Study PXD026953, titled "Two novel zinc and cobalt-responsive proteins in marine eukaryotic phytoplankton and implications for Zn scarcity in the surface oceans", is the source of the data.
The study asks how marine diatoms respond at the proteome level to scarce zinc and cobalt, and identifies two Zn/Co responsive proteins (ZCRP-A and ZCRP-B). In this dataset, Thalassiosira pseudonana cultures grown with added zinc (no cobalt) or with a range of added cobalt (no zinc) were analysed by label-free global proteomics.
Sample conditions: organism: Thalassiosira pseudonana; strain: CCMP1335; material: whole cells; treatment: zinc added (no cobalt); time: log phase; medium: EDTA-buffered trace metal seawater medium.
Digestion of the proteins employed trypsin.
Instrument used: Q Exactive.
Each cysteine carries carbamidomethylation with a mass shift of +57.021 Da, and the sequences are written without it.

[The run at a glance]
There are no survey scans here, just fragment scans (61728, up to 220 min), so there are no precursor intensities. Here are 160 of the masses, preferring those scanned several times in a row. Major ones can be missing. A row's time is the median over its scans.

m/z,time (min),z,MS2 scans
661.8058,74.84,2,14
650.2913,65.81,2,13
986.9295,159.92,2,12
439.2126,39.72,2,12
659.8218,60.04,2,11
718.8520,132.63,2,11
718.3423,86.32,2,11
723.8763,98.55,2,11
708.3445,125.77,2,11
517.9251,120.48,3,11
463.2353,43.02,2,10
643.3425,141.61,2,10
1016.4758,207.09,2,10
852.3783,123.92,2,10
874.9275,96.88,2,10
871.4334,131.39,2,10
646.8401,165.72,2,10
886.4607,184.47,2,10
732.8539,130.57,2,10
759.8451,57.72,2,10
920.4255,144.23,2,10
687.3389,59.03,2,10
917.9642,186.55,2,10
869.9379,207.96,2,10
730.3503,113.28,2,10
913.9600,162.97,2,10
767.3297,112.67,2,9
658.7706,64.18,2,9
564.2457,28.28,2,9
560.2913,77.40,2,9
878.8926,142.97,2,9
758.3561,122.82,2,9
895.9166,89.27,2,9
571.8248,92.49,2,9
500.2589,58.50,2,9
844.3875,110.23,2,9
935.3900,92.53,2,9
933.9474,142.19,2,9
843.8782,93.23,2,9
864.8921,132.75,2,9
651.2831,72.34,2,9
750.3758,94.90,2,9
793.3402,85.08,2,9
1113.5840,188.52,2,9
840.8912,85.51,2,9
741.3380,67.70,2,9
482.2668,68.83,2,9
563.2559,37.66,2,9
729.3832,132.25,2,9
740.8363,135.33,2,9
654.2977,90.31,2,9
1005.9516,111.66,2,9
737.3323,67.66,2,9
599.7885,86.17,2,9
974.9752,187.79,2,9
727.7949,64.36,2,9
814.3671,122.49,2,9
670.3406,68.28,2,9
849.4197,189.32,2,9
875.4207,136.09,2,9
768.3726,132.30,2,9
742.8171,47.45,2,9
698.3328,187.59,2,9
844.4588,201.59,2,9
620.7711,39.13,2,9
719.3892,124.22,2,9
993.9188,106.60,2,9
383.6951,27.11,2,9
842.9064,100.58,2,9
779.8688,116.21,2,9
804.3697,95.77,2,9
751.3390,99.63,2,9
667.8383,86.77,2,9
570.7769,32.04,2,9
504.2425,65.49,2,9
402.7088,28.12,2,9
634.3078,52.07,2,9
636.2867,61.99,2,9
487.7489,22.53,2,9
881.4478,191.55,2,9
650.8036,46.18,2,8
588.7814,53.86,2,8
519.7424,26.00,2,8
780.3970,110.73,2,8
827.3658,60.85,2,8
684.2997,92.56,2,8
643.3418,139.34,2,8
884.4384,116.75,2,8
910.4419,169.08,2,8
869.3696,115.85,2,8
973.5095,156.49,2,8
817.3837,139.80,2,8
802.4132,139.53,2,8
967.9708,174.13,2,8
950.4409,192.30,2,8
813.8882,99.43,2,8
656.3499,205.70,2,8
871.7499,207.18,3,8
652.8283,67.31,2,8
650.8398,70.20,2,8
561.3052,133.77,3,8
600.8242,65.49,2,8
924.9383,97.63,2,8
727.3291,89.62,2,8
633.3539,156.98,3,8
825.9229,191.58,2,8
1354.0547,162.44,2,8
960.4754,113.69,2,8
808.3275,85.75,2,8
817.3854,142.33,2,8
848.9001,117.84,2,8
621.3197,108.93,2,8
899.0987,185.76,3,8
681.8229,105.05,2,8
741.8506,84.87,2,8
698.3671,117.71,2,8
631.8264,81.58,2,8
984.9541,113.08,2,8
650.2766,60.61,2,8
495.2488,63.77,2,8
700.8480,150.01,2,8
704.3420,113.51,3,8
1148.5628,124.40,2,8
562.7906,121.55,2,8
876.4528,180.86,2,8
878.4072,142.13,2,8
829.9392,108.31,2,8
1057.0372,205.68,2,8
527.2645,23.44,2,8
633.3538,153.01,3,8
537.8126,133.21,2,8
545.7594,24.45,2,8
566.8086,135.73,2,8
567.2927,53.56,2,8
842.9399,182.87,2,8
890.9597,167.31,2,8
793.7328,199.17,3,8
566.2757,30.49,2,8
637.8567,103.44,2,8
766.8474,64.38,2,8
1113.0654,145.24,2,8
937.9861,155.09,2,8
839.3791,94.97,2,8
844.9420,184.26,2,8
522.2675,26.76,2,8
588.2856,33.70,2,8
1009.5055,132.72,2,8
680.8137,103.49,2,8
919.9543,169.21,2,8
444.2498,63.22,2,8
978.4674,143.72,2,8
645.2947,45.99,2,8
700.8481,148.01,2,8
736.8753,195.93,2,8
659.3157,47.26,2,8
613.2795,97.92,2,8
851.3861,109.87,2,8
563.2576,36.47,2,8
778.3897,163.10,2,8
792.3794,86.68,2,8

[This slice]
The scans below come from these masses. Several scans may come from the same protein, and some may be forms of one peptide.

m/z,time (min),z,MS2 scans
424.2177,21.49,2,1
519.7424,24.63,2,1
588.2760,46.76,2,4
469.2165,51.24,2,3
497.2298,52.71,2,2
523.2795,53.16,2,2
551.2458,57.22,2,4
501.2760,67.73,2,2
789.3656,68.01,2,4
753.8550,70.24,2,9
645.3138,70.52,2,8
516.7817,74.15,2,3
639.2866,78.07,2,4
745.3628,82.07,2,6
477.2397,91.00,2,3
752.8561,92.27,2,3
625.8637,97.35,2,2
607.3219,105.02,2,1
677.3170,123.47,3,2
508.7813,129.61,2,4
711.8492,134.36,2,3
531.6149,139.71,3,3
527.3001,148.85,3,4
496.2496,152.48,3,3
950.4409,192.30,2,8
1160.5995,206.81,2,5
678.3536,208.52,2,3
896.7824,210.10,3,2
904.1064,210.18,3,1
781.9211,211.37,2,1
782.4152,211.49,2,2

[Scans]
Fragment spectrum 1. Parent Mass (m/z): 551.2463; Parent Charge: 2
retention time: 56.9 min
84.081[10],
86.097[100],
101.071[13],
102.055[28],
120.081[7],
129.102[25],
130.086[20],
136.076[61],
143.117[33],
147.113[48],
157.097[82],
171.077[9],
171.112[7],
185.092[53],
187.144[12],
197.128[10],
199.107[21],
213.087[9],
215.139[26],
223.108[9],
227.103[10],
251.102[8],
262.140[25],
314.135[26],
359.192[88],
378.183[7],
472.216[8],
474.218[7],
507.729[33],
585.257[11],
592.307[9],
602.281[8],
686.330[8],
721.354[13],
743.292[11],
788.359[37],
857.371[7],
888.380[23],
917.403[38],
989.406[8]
What it could be: {"SPEWQDPDK": "99%"}
Peak annotations: 147.113: y1 +K, 262.140: y2 +D, 359.192: y3 +P, 474.218: y4 +D, 602.281: y5 +Q, 788.359: y6 +W, 917.403: y7 +E, 507.729: y8++ +P, 185.092: b2 +SP, 314.135: b3 +E, 743.292: b6 +WQD, 129.102: y1-H2O, 130.086: y1-NH3, 585.257: y5-NH3, 157.097: a2, 199.107: int. PE-CO, 213.087: int. DP, 227.103: int. PE, 84.081: Imm-K-NH3, 101.071: Imm-Q, 102.055: Imm-E

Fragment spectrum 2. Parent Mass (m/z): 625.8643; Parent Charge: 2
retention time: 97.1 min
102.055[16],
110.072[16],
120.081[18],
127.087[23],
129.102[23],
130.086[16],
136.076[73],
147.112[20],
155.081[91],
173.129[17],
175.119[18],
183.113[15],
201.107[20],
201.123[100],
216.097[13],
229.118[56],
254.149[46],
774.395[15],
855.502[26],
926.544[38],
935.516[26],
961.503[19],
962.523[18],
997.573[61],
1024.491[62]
What it could be: {"GPVAATIQAGPLR": "90%"}
Peak annotations: 175.119: y1 +R, 855.502: y8, 926.544: y9 +A, 997.573: y10 +A, 155.081: b2 +GP, 254.149: b3 +V, 127.087: a2

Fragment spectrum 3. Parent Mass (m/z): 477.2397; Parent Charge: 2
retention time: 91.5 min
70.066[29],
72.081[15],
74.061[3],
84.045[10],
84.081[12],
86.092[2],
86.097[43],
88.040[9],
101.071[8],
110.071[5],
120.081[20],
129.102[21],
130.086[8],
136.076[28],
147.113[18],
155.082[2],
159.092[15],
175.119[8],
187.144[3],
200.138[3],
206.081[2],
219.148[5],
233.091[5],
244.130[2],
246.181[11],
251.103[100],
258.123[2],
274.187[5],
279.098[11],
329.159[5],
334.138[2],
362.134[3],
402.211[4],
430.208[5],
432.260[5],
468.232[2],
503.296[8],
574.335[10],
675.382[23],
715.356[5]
What it could be: {"DYTAAWVK": "99%"}
Peak annotations: 147.113: y1 +K, 246.181: y2 +V, 432.260: y3 +W, 503.296: y4 +A, 574.335: y5 +A, 675.382: y6 +T, 279.098: b2 +DY, 129.102: y1-H2O, 130.086: y1-NH3, 362.134: b3-H2O, 88.040: a1, 251.103: a2, 468.232: precursor-H2O++, 244.130: int. TAA, 258.123: int. AW, 329.159: int. AAW, 430.208: int. TAAW, 72.081: Imm-V, 74.061: Imm-T, 84.081: Imm-K-NH3, 136.076: Imm-Y, 159.092: Imm-W

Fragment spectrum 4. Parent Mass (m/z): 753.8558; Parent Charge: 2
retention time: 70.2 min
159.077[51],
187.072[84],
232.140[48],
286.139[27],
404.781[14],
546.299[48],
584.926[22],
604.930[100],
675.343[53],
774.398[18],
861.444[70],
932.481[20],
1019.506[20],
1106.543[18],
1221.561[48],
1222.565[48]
What it could be: {"DAVDSSASVESQVGR": "99%"}
Peak annotations: 232.140: y2 +GR, 546.299: y5 +SQV, 675.343: y6 +E, 774.398: y7 +V, 861.444: y8 +S, 932.481: y9 +A, 1019.506: y10 +S, 1106.543: y11 +S, 1221.561: y12 +D, 187.072: b2 +DA, 286.139: b3 +V, 159.077: a2, 1222.565: y12 M+1

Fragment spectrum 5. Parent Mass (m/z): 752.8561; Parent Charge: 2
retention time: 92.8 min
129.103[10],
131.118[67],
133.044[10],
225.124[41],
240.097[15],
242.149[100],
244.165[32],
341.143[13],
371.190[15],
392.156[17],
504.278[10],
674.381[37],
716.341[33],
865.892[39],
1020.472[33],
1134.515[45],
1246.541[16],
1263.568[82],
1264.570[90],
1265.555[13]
What it could be: {"LQENGCEGLRDTL": "90%"}
Peak annotations: 504.278: y4, 674.381: y6 +GL, 1020.472: y9 +GCE, 1134.515: y10 +N, 1263.568: y11 +E, 242.149: b2 +LQ, 371.190: b3 +E, 1246.541: y11-NH3, 225.124: b2-NH3, 133.044: Imm-C(cam), 1264.570: y11 M+1

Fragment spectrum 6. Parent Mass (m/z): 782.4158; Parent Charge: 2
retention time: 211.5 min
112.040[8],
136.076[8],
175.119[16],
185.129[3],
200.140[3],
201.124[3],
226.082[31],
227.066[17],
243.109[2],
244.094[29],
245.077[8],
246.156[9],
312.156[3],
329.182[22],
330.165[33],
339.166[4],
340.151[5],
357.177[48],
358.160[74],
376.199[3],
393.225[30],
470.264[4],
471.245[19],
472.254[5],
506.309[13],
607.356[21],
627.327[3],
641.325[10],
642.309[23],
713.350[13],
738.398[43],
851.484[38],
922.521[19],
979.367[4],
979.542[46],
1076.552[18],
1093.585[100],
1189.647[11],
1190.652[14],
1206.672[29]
What it could be: {"[Acetyl]-SDLLNGAIMTIFAR": "99%"}
Peak annotations: 175.119: y1 +R, 246.156: y2 +A, 393.225: y3 +F, 506.309: y4 +I, 607.356: y5 +T, 738.398: y6 +M, 851.484: y7 +I, 922.521: y8 +A, 979.542: y9 +G, 1093.585: y10 +N, 1206.672: y11 +L, 245.077: b2 +[Acetyl]-SD, 358.160: b3 +L, 471.245: b4 +L, 642.309: b6 +NG, 713.350: b7 +A, 376.199: y3-NH3, 1076.552: y10-NH3, 1189.647: y11-NH3, 227.066: b2-H2O, 340.151: b3-H2O, 330.165: a3, 185.129: int. AI, 243.109: int. NGA, 1190.652: y11-NH3 M+1

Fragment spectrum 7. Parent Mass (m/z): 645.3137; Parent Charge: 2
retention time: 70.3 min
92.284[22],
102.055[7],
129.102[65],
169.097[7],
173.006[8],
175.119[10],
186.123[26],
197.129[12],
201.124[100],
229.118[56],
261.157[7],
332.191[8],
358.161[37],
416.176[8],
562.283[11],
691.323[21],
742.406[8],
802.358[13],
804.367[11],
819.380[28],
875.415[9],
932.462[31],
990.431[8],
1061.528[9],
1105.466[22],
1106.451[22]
What it could be: {"DLELQETEAGGK": "99%"}
Peak annotations: 261.157: y3 +GGK, 332.191: y4 +A, 562.283: y6 +TE, 691.323: y7 +E, 819.380: y8 +Q, 932.462: y9 +L, 1061.528: y10 +E, 229.118: b2 +DL, 358.161: b3 +E, 129.102: y1-H2O, 186.123: y2-H2O, 802.358: y8-NH3, 201.124: a2, 102.055: Imm-E

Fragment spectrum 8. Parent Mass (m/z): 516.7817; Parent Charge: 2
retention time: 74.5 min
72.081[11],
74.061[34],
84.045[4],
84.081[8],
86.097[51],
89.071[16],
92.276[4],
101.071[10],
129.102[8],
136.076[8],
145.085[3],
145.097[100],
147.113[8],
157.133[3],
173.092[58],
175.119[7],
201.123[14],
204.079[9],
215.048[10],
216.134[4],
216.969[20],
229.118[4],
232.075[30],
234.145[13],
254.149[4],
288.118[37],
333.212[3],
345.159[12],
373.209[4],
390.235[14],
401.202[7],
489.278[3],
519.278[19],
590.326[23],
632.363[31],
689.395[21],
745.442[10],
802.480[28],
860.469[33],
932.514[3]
What it could be: {"TADIIEGVSK": "99%"}
Peak annotations: 147.113: y1 +K, 234.145: y2 +S, 333.212: y3 +V, 390.235: y4 +G, 519.278: y5 +E, 632.363: y6 +I, 745.442: y7 +I, 860.469: y8 +D, 173.092: b2 +TA, 288.118: b3 +D, 401.202: b4 +I, 129.102: y1-H2O, 216.134: y2-H2O, 373.209: y4-NH3, 74.061: a1, 145.097: a2, 201.123: int. DI-CO, 229.118: int. DI, 72.081: Imm-V, 84.045: Imm-E-H2O, 84.081: Imm-K-NH3, 86.097: Imm-L/I

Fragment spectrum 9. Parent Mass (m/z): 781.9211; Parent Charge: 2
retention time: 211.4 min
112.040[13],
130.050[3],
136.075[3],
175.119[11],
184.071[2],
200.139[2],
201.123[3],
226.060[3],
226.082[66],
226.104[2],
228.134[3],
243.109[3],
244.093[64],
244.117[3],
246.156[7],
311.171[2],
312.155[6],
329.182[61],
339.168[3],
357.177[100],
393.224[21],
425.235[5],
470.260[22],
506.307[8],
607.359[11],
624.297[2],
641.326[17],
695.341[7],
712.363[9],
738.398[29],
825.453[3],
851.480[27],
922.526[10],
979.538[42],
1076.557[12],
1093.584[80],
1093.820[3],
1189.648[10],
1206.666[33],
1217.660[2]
What it could be: {"[Acetyl]-SNLLNGAIMTIFAR": "99%"}
Peak annotations: 175.119: y1 +R, 246.156: y2 +A, 393.224: y3 +F, 506.307: y4 +I, 607.359: y5 +T, 738.398: y6 +M, 851.480: y7 +I, 922.526: y8 +A, 979.538: y9 +G, 1093.584: y10 +N, 1206.666: y11 +L, 130.050: b1 +[Acetyl]-S, 244.093: b2 +N, 357.177: b3 +L, 470.260: b4 +L, 641.326: b6 +NG, 712.363: b7 +A, 825.453: b8 +I, 1076.557: y10-NH3, 1189.648: y11-NH3, 226.082: b2-H2O, 339.168: b3-H2O, 624.297: b6-NH3, 695.341: b7-NH3, 329.182: a3, 200.139: int. NL-CO, 228.134: int. NL, 243.109: int. NGA

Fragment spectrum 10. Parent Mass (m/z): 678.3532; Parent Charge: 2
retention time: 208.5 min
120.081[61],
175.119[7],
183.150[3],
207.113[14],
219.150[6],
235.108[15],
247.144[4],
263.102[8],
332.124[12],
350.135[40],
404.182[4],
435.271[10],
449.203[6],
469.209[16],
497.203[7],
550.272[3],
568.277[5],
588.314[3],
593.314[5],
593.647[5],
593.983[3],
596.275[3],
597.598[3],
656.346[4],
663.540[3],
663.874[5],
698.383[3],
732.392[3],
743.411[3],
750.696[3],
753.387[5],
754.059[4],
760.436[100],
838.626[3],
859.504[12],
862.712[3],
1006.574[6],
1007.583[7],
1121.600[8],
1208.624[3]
What it could be: {"FSDFVPIDFLR": "99%"}
Peak annotations: 175.119: y1 +R, 435.271: y3 +FL, 760.436: y6 +PID, 859.504: y7 +V, 1006.574: y8 +F, 1121.600: y9 +D, 1208.624: y10 +S, 235.108: b2 +FS, 350.135: b3 +D, 497.203: b4 +F, 596.275: b5 +V, 743.411: y6-NH3, 332.124: b3-H2O, 207.113: a2, 469.209: a4, 568.277: a5, 219.150: int. FV-CO, 247.144: int. FV, 263.102: int. DF, 449.203: int. SDFV, 120.081: Imm-F, 1007.583: y8 M+1

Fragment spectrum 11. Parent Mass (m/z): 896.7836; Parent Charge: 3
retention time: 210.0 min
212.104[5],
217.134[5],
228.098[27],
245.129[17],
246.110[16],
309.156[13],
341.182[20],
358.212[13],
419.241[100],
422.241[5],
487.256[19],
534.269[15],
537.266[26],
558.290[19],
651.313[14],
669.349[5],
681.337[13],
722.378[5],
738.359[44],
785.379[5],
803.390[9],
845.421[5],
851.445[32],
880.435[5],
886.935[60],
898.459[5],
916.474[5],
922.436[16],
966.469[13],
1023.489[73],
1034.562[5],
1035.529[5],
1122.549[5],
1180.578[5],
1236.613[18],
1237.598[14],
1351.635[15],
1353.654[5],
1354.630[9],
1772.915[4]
What it could be: {"SASLPFLEAPPNLDGGVGDLGFDPFR": "99%"}
Peak annotations: 419.241: y3 +PFR, 534.269: y4 +D, 681.337: y5 +F, 738.359: y6 +G, 851.445: y7 +L, 966.469: y8 +D, 1023.489: y9 +G, 1122.549: y10 +V, 1236.613: y12 +GG, 1351.635: y13 +D, 886.935: y17++, 246.110: b3 +SAS, 916.474: b9, 228.098: b3-H2O, 341.182: b4-H2O, 898.459: b9-H2O, 212.104: int. PN, 217.134: int. PF-CO, 245.129: int. PF, 309.156: int. PPN, 358.212: int. LPF, 422.241: int. PPNL, 487.256: int. PFLE, 537.266: int. PPNLD, 558.290: int. PFLEA

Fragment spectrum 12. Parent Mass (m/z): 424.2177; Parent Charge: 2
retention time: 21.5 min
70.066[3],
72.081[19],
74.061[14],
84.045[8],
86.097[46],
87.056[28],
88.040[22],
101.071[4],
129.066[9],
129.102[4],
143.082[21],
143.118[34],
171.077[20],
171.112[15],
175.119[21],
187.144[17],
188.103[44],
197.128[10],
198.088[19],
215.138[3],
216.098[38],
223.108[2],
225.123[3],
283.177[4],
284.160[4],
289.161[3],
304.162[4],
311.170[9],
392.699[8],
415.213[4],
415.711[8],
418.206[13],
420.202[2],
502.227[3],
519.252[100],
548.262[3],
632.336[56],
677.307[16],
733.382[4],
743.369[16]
What it could be: {"NTITNER": "99%"}
Peak annotations: 175.119: y1 +R, 304.162: y2 +E, 418.206: y3 +N, 519.252: y4 +T, 632.336: y5 +I, 733.382: y6 +T, 216.098: b2 +NT, 502.227: y4-NH3, 198.088: b2-H2O, 311.170: b3-H2O, 87.056: a1, 188.103: a2, 415.213: precursor-H2O++, 187.144: int. TI-CO, 197.128: int. TI-H2O, 215.138: int. TI, 74.061: Imm-T, 84.045: Imm-E-H2O, 86.097: Imm-L/I

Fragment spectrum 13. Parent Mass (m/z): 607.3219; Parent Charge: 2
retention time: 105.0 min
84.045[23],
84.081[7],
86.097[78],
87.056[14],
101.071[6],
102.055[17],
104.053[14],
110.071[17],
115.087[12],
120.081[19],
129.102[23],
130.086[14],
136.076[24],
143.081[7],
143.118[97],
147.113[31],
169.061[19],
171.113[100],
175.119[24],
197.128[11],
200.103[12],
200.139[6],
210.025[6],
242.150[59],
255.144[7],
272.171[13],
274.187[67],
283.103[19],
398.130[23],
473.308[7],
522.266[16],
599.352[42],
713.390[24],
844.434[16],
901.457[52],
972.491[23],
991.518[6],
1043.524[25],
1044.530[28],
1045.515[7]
What it could be: {"AVAAGMNPLDVR": "99%"}
Peak annotations: 175.119: y1 +R, 274.187: y2 +V, 599.352: y5 +PLD, 713.390: y6 +N, 844.434: y7 +M, 901.457: y8 +G, 972.491: y9 +A, 1043.524: y10 +A, 522.266: y10++, 171.113: b2 +AV, 242.150: b3 +A, 143.118: a2, 115.087: int. AA-CO, 143.081: int. AA, 200.103: int. AAG, 86.097: Imm-L/I, 87.056: Imm-N, 104.053: Imm-M, 1044.530: y10 M+1

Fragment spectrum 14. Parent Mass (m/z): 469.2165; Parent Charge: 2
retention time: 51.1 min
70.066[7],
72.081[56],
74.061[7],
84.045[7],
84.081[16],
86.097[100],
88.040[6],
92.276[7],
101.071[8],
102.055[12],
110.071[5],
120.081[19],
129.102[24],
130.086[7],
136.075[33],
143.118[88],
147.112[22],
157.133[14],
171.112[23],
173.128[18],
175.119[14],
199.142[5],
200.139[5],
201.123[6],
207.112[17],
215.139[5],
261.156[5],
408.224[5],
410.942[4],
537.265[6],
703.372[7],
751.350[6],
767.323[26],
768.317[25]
What it could be: {"AVDDEFGGK": "99%"}
Peak annotations: 147.112: y1 +K, 261.156: y3 +GG, 408.224: y4 +F, 537.265: y5 +E, 767.323: y7 +DD, 171.112: b2 +AV, 129.102: y1-H2O, 130.086: y1-NH3, 143.118: a2, 72.081: Imm-V, 84.045: Imm-E-H2O, 84.081: Imm-K-NH3, 88.040: Imm-D, 102.055: Imm-E, 120.081: Imm-F

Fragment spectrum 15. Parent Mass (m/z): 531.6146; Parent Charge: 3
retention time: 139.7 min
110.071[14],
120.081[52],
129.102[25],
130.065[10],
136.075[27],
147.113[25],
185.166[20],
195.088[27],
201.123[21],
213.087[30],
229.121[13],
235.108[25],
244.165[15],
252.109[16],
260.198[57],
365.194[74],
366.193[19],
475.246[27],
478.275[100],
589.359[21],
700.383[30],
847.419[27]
What it could be: {"GHGLIPDADQTLDLK": "99%"}
Peak annotations: 147.113: y1 +K, 260.198: y2 +L, 589.359: y5 +TLD, 195.088: b2 +GH, 252.109: b3 +G, 365.194: b4 +L, 478.275: b5 +I, 129.102: y1-H2O, 700.383: y6-NH3, 201.123: int. LD-CO, 213.087: int. PD, 229.121: int. LD, 110.071: Imm-H

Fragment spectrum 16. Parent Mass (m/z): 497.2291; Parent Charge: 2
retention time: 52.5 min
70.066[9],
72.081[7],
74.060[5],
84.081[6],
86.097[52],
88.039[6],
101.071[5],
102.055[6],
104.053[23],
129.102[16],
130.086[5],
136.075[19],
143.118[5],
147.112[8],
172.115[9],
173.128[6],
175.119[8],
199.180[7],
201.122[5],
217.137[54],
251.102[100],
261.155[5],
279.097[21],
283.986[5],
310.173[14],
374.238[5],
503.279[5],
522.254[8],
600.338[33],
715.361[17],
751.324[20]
What it could be: {"DYDPELNK": "99%"}
Peak annotations: 147.112: y1 +K, 261.155: y2 +N, 374.238: y3 +L, 503.279: y4 +E, 600.338: y5 +P, 715.361: y6 +D, 279.097: b2 +DY, 129.102: y1-H2O, 130.086: y1-NH3, 88.039: a1, 251.102: a2, 70.066: Imm-P, 84.081: Imm-K-NH3, 86.097: Imm-L/I, 102.055: Imm-E, 136.075: Imm-Y

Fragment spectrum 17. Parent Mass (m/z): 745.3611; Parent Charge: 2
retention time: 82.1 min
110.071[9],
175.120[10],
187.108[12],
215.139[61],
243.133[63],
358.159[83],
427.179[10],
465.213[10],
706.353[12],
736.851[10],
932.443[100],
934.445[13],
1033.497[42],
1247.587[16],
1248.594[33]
What it could be: {"IEDVTPEQLGTCK": "99%"}
Peak annotations: 465.213: y4, 706.353: y6 +QL, 932.443: y8 +PE, 1033.497: y9 +T, 1247.587: y11 +DV, 243.133: b2 +IE, 358.159: b3 +D, 215.139: a2, 736.851: precursor-NH3++

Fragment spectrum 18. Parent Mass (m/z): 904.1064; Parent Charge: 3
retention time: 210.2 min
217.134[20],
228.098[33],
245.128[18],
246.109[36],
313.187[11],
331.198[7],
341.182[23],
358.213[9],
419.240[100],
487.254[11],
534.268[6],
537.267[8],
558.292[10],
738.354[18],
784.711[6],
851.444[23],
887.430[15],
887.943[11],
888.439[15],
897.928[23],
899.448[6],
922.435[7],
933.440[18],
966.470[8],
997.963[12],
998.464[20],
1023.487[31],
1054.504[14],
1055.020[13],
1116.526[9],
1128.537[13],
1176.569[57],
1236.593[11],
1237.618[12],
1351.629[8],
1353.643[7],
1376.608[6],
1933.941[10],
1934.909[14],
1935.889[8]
What it could be: none found

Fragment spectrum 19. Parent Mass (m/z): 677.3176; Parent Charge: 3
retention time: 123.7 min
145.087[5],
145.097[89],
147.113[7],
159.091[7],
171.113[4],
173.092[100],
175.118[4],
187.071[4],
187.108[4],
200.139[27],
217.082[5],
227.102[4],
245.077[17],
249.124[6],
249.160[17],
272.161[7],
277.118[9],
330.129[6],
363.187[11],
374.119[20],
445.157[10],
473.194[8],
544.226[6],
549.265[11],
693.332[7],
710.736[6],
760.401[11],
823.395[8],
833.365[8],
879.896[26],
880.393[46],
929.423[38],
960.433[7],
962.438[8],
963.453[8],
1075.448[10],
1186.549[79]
What it could be: {"TAVDEEAKPEYTFWSEK": "99%"}
Peak annotations: 147.113: y1 +K, 363.187: y3 +SE, 549.265: y4 +W, 960.433: y7 +YTF, 1186.549: y9 +PE, 693.332: y11++ +AK, 879.896: y14++ +DEE, 929.423: y15++ +V, 173.092: b2 +TA, 272.161: b3 +V, 145.097: a2, 171.113: int. AV, 200.139: int. AK, 217.082: int. SE, 227.102: int. PE, 245.077: int. DE, 249.124: int. TF, 330.129: int. EEA, 374.119: int. DEE, 445.157: int. DEEA, 159.091: Imm-W, 880.393: y14++ M+1

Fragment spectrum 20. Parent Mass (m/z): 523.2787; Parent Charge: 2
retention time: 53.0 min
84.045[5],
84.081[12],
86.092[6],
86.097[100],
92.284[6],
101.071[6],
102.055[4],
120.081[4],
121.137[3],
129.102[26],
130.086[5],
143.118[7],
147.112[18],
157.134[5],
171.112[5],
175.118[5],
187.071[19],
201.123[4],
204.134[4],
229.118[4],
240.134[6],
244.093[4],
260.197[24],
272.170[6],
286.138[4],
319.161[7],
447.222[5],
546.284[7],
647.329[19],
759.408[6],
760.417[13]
What it could be: {"EGVITVQDGK": "99%"}
Peak annotations: 147.112: y1 +K, 204.134: y2 +G, 319.161: y3 +D, 447.222: y4 +Q, 546.284: y5 +V, 647.329: y6 +T, 760.417: y7 +I, 187.071: b2 +EG, 286.138: b3 +V, 129.102: y1-H2O, 130.086: y1-NH3, 102.055: a1, 201.123: int. TV, 244.093: int. QD, 84.045: Imm-E-H2O, 84.081: Imm-K-NH3, 86.097: Imm-L/I, 101.071: Imm-Q

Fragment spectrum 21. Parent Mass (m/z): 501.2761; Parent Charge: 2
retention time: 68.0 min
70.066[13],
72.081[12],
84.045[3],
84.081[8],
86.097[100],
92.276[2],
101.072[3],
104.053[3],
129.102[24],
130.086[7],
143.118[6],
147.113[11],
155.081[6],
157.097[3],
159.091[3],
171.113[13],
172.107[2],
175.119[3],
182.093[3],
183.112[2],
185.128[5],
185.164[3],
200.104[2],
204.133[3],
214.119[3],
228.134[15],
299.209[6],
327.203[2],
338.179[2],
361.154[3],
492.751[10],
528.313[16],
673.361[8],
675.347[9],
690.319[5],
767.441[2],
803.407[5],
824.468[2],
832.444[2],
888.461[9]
What it could be: {"LGGVM[Oxidation]PNLGK": "99%"}
Peak annotations: 147.113: y1 +K, 204.133: y2 +G, 528.313: y5 +PNL, 675.347: y6 +M[Oxidation], 338.179: y6++, 888.461: y9 +GGV, 171.113: b2 +LG, 228.134: b3 +G, 327.203: b4 +V, 129.102: y1-H2O, 130.086: y1-NH3, 299.209: y3-H2O, 767.441: y8-CH4SO, 824.468: y9-CH4SO, 143.118: a2, 157.097: int. GV, 214.119: int. GGV, 361.154: int. GGVM[Oxidation], 70.066: Imm-P, 72.081: Imm-V, 84.081: Imm-K-NH3, 86.097: Imm-L/I, 104.053: Imm-M

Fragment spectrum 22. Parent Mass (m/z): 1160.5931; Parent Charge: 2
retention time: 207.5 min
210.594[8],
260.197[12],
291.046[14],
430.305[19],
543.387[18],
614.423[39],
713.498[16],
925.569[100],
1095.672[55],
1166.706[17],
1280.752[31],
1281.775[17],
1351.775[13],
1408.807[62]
What it could be: {"FTDGGEGTFGANAGLPDVALGLLK": "90%"}
Peak annotations: 260.197: y2 +LK, 430.305: y4 +GL, 543.387: y5 +L, 614.423: y6 +A, 713.498: y7 +V, 925.569: y9 +PD, 1095.672: y11 +GL, 1166.706: y12 +A, 1280.752: y13 +N, 1351.775: y14 +A, 1408.807: y15 +G

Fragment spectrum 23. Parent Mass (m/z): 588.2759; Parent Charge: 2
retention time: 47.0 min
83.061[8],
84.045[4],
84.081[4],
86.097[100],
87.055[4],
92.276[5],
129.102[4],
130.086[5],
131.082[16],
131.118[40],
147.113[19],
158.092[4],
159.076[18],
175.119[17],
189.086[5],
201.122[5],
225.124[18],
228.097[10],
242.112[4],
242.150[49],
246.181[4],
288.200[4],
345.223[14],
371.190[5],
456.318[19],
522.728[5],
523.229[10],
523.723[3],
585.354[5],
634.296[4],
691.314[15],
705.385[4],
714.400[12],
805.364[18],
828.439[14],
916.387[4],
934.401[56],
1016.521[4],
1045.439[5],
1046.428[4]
Compared with scan 5, the neutral mass is about 329.16 Da lighter. Shared peaks include scan 5's b2 and b3. Moved by the same mass: scan 5's y4 to 175.119 (y1 here), y6 to 345.223 (y3 here), y9 to 691.314 (y6 here), y10 to 805.364 (y7 here), y11 to 934.401 (y8 here).
What it could be: {"LQENGCEGLR": "99%"}
Peak annotations: 175.119: y1 +R, 288.200: y2 +L, 345.223: y3 +G, 634.296: y5 +CE, 691.314: y6 +G, 805.364: y7 +N, 934.401: y8 +E, 242.150: b2 +LQ, 371.190: b3 +E, 158.092: y1-NH3, 916.387: y8-H2O, 1045.439: y9-NH3, 522.728: y9-H2O++, 523.229: y9-NH3++, 225.124: b2-NH3, 84.045: Imm-E-H2O, 86.097: Imm-L/I, 87.055: Imm-N

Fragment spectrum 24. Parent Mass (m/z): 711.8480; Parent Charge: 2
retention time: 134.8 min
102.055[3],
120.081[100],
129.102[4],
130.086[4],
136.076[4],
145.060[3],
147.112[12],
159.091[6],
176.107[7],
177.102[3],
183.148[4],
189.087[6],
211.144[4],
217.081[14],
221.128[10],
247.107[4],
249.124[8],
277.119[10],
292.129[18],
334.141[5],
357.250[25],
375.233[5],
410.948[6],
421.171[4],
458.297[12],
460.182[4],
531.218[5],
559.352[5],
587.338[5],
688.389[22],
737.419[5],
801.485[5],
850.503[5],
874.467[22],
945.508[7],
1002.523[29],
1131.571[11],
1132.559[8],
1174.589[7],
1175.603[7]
What it could be: {"SGFEGAWTETPLK": "99%"}
Peak annotations: 147.112: y1 +K, 357.250: y3 +PL, 458.297: y4 +T, 587.338: y5 +E, 688.389: y6 +T, 874.467: y7 +W, 945.508: y8 +A, 1002.523: y9 +G, 1131.571: y10 +E, 145.060: b2 +SG, 292.129: b3 +F, 421.171: b4 +E, 129.102: y1-H2O, 130.086: y1-NH3, 460.182: b5-H2O, 531.218: b6-H2O, 183.148: int. PL-CO, 211.144: int. PL, 249.124: int. FE-CO, 277.119: int. FE, 334.141: int. GFE, 102.055: Imm-E, 120.081: Imm-F, 159.091: Imm-W

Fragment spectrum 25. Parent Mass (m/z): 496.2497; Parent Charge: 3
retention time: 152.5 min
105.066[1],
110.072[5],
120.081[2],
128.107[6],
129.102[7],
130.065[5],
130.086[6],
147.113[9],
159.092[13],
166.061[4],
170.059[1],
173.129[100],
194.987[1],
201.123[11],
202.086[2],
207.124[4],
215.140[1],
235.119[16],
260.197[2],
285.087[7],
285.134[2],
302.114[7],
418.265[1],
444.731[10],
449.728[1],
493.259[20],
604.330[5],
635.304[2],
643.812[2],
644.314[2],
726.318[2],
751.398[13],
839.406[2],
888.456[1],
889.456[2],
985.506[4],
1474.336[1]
What it could be: {"SIWDPHFGESALK": "99%"}
Peak annotations: 147.113: y1 +K, 260.197: y2 +L, 418.265: y4 +SA, 604.330: y6 +GE, 751.398: y7 +F, 888.456: y8 +H, 444.731: y8++, 985.506: y9 +P, 493.259: y9++, 643.812: y11++ +WD, 201.123: b2 +SI, 129.102: y1-H2O, 130.086: y1-NH3, 635.304: y11-NH3++, 173.129: a2, 207.124: int. PH-CO, 235.119: int. PH, 285.134: int. HF, 302.114: int. WD, 110.072: Imm-H, 120.081: Imm-F, 159.092: Imm-W, 644.314: y11++ M+1

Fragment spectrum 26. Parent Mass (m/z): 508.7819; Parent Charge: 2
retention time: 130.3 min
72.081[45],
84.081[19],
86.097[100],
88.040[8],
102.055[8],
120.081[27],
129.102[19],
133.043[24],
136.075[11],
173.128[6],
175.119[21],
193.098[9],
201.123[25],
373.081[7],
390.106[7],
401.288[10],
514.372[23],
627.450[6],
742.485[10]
What it could be: {"CNDLLLLR": "99%"}
Peak annotations: 175.119: y1 +R, 401.288: y3 +LL, 514.372: y4 +L, 627.450: y5 +L, 742.485: y6 +D, 390.106: b3 +CND, 373.081: b3-NH3, 133.043: a1, 86.097: Imm-L/I, 88.040: Imm-D

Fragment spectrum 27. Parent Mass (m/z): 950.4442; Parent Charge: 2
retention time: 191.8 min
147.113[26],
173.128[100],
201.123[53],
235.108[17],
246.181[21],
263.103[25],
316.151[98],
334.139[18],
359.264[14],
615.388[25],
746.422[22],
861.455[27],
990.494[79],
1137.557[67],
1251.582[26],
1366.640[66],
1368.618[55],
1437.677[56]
What it could be: {"SIDFADNFEDMGAQLVK": "99%"}
Peak annotations: 147.113: y1 +K, 246.181: y2 +V, 359.264: y3 +L, 615.388: y6 +GAQ, 746.422: y7 +M, 861.455: y8 +D, 990.494: y9 +E, 1137.557: y10 +F, 1251.582: y11 +N, 1366.640: y12 +D, 1437.677: y13 +A, 201.123: b2 +SI, 316.151: b3 +D, 173.128: a2, 235.108: int. DF-CO, 263.103: int. DF, 334.139: int. DFA

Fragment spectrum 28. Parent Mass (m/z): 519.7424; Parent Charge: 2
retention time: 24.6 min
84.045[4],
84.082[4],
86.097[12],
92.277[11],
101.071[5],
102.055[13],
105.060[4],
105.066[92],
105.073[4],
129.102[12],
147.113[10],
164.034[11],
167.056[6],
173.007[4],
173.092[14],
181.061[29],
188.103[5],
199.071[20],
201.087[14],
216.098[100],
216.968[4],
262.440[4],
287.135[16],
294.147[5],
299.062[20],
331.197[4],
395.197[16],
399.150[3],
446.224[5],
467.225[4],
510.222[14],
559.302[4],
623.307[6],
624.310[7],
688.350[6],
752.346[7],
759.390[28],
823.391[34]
What it could be: {"SQAEIDTM[Oxidation]K": "99%"}
Peak annotations: 147.113: y1 +K, 294.147: y2 +M[Oxidation], 395.197: y3 +T, 510.222: y4 +D, 623.307: y5 +I, 752.346: y6 +E, 823.391: y7 +A, 216.098: b2 +SQ, 287.135: b3 +A, 129.102: y1-H2O, 331.197: y3-CH4SO, 446.224: y4-CH4SO, 688.350: y6-CH4SO, 759.390: y7-CH4SO, 467.225: y8-H2O++, 199.071: b2-NH3, 399.150: b4-NH3, 188.103: a2, 173.092: int. AE-CO, 201.087: int. AE, 84.045: Imm-E-H2O, 84.082: Imm-K-NH3, 86.097: Imm-L/I, 101.071: Imm-Q, 102.055: Imm-E

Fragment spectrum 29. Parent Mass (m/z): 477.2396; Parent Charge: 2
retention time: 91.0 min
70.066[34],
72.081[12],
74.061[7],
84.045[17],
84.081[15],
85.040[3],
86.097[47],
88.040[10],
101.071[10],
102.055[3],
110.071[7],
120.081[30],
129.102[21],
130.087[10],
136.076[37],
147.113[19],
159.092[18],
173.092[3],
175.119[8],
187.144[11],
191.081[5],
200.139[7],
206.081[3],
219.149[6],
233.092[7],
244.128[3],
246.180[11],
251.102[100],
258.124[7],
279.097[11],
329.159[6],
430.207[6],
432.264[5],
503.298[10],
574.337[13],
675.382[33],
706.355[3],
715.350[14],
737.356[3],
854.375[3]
The same precursor as scan 3. Recurring here: that scan's b2, y1, y2, y3, y4, y5 and y6.
What it could be: {"DYTAAWVK": "99%"}
Peak annotations: 147.113: y1 +K, 246.180: y2 +V, 432.264: y3 +W, 503.298: y4 +A, 574.337: y5 +A, 675.382: y6 +T, 279.097: b2 +DY, 129.102: y1-H2O, 130.087: y1-NH3, 88.040: a1, 251.102: a2, 173.092: int. TA, 244.128: int. TAA, 258.124: int. AW, 329.159: int. AAW, 430.207: int. TAAW, 72.081: Imm-V, 74.061: Imm-T, 84.081: Imm-K-NH3, 136.076: Imm-Y, 159.092: Imm-W

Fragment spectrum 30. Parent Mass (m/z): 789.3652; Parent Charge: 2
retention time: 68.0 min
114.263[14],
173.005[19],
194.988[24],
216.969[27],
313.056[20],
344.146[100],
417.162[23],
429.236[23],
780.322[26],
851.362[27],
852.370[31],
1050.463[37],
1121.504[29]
What it could be: {"LDDIAAQATNM[Oxidation]DQR": "90%"}
Peak annotations: 780.322: y6, 851.362: y7 +A, 1050.463: y9 +AQ, 1121.504: y10 +A, 344.146: b3 +LDD

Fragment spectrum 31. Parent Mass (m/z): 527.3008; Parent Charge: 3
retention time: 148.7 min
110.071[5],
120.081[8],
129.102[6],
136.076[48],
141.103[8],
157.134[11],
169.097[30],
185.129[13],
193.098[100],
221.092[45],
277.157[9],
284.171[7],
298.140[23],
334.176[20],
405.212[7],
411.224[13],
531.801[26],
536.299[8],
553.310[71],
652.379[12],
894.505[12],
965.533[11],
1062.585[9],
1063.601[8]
What it could be: {"GYLALPAEIVPATHK": "99%"}
Peak annotations: 284.171: y2 +HK, 553.310: y5 +PAT, 277.157: y5++, 652.379: y6 +V, 894.505: y8 +EI, 965.533: y9 +A, 1062.585: y10 +P, 531.801: y10++, 221.092: b2 +GY, 334.176: b3 +L, 405.212: b4 +A, 129.102: y1-H2O, 193.098: a2, 141.103: int. PA-CO, 157.134: int. LA-CO, 169.097: int. PA, 185.129: int. LA, 298.140: int. PAE, 411.224: int. LPAE, 110.071: Imm-H, 136.076: Imm-Y

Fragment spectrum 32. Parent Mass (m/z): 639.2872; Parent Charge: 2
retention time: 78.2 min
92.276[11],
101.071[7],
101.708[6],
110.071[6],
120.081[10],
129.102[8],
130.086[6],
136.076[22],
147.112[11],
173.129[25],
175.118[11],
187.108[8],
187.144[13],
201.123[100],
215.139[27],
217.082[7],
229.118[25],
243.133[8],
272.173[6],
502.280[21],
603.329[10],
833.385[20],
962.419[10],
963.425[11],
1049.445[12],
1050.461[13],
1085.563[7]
What it could be: {"DLSEDDTPMVR": "99%"}
Peak annotations: 175.118: y1 +R, 502.280: y4 +PMV, 603.329: y5 +T, 833.385: y7 +DD, 962.419: y8 +E, 1049.445: y9 +S, 229.118: b2 +DL, 201.123: a2, 217.082: int. SE, 963.425: y8 M+1

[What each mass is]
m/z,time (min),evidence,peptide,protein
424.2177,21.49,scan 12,NTITNER,Tp-RedCAP (A0ABF7PQ86)
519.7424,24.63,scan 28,SQAEIDTM[Oxidation]K,Lhcr4
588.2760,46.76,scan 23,LQENGCEGLR,Ascorbate peroxidase (B8CFA9)
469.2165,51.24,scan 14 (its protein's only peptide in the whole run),AVDDEFGGK,Hyaluronan/mRNA-binding protein domain-containing protein (B8BSQ6) (rests on one peptide)
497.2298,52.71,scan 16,DYDPELNK,psaB
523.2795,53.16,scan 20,EGVITVQDGK,HSP60
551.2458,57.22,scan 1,SPEWQDPDK,Ftr1_plasma membrane iron permease (B8BQL6)
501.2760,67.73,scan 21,LGGVM[Oxidation]PNLGK,Tp-RedCAP (A0ABF7PQ86)
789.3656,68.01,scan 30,LDDIAAQATNM[Oxidation]DQR,HSP60
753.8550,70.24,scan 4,DAVDSSASVESQVGR,Ascorbate peroxidase (B8CFA9)
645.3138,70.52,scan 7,DLELQETEAGGK,Ftr1_plasma membrane iron permease (B8BQL6)
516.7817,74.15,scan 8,TADIIEGVSK,Ftr1_plasma membrane iron permease (B8BQL6)
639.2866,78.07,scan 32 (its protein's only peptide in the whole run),DLSEDDTPMVR,TOG domain-containing protein (B8C992) (rests on one peptide)
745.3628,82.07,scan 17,IEDVTPEQLGTCK,HSP60
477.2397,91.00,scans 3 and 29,DYTAAWVK,Ascorbate peroxidase (B8CFA9)
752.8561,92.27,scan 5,LQENGCEGLRDTL,Ascorbate peroxidase (B8CFA9)
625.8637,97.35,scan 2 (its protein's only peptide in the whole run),GPVAATIQAGPLR,Probable papain cysteine protease (B8BWD8) (rests on one peptide)
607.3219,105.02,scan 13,AVAAGMNPLDVR,HSP60
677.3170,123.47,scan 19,TAVDEEAKPEYTFWSEK,Ftr1_plasma membrane iron permease (B8BQL6)
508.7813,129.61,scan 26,CNDLLLLR,UTP--glucose-1-phosphate uridylyltransferase (A0A7S3Q0F0)
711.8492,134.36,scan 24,SGFEGAWTETPLK,Ascorbate peroxidase (B8CFA9)
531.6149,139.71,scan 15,GHGLIPDADQTLDLK,Tp-RedCAP (A0ABF7PQ86)
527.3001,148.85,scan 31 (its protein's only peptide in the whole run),GYLALPAEIVPATHK,RS10 (rests on one peptide)
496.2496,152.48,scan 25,SIWDPHFGESALK,psaB
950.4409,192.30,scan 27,SIDFADNFEDMGAQLVK,HSP60
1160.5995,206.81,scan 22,FTDGGEGTFGANAGLPDVALGLLK,Ascorbate peroxidase (B8CFA9)
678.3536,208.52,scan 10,FSDFVPIDFLR,Lhcr4
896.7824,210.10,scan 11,SASLPFLEAPPNLDGGVGDLGFDPFR,Lhcr4
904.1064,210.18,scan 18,unknown,-
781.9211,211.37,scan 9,[Acetyl]-SNLLNGAIMTIFAR,Ftr1_plasma membrane iron permease (B8BQL6)
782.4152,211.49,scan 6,[Acetyl]-SDLLNGAIMTIFAR,Ftr1_plasma membrane iron permease (B8BQL6) (or a close relative)

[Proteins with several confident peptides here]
- Scans 1, 6, 7, 8, 9 and 19: 6 peptides of Ftr1_plasma membrane iron permease (THAPSDRAFT_268009, B8BQL6, Thalassiosira pseudonana). These scans cover residues 2-15, 34-42, 83-92, 254-270 and 334-345 of its 365 residues. 1 of the peptides could also come from a close relative.
- Scans 3, 4, 5, 22, 23, 24 and 29: 6 peptides of Ascorbate peroxidase (THAPSDRAFT_38724, B8CFA9, Thalassiosira pseudonana). These scans cover residues 51-74, 117-131, 173-185 and 249-269 of its 269 residues.
- Scans 10, 11 and 28: 3 peptides of Fucoxanthin chl a/c light-harvesting protein (Lhcr4, B8C0K3, Thalassiosira pseudonana). These scans cover residues 34-70 and 164-172 of its 203 residues.
- Scans 12, 15 and 21: 3 peptides of Tp-RedCAP (A0ABF7PQ86, Thalassiosira pseudonana). These scans cover residues 51-65, 77-83 and 130-139 of its 185 residues.
- Scans 13, 17, 20, 27 and 30: 5 peptides of Mitochondrial chaperonin (HSP60, B5YLQ5, Thalassiosira pseudonana). These scans cover residues 60-76, 107-118, 173-182, 310-322 and 427-440 of its 557 residues.
- Scans 16 and 25: 2 peptides of Photosystem I P700 chlorophyll a apoprotein A2 (psaB, A0T0M9, Thalassiosira pseudonana). These scans cover residues 90-102 and 396-403 of its 733 residues.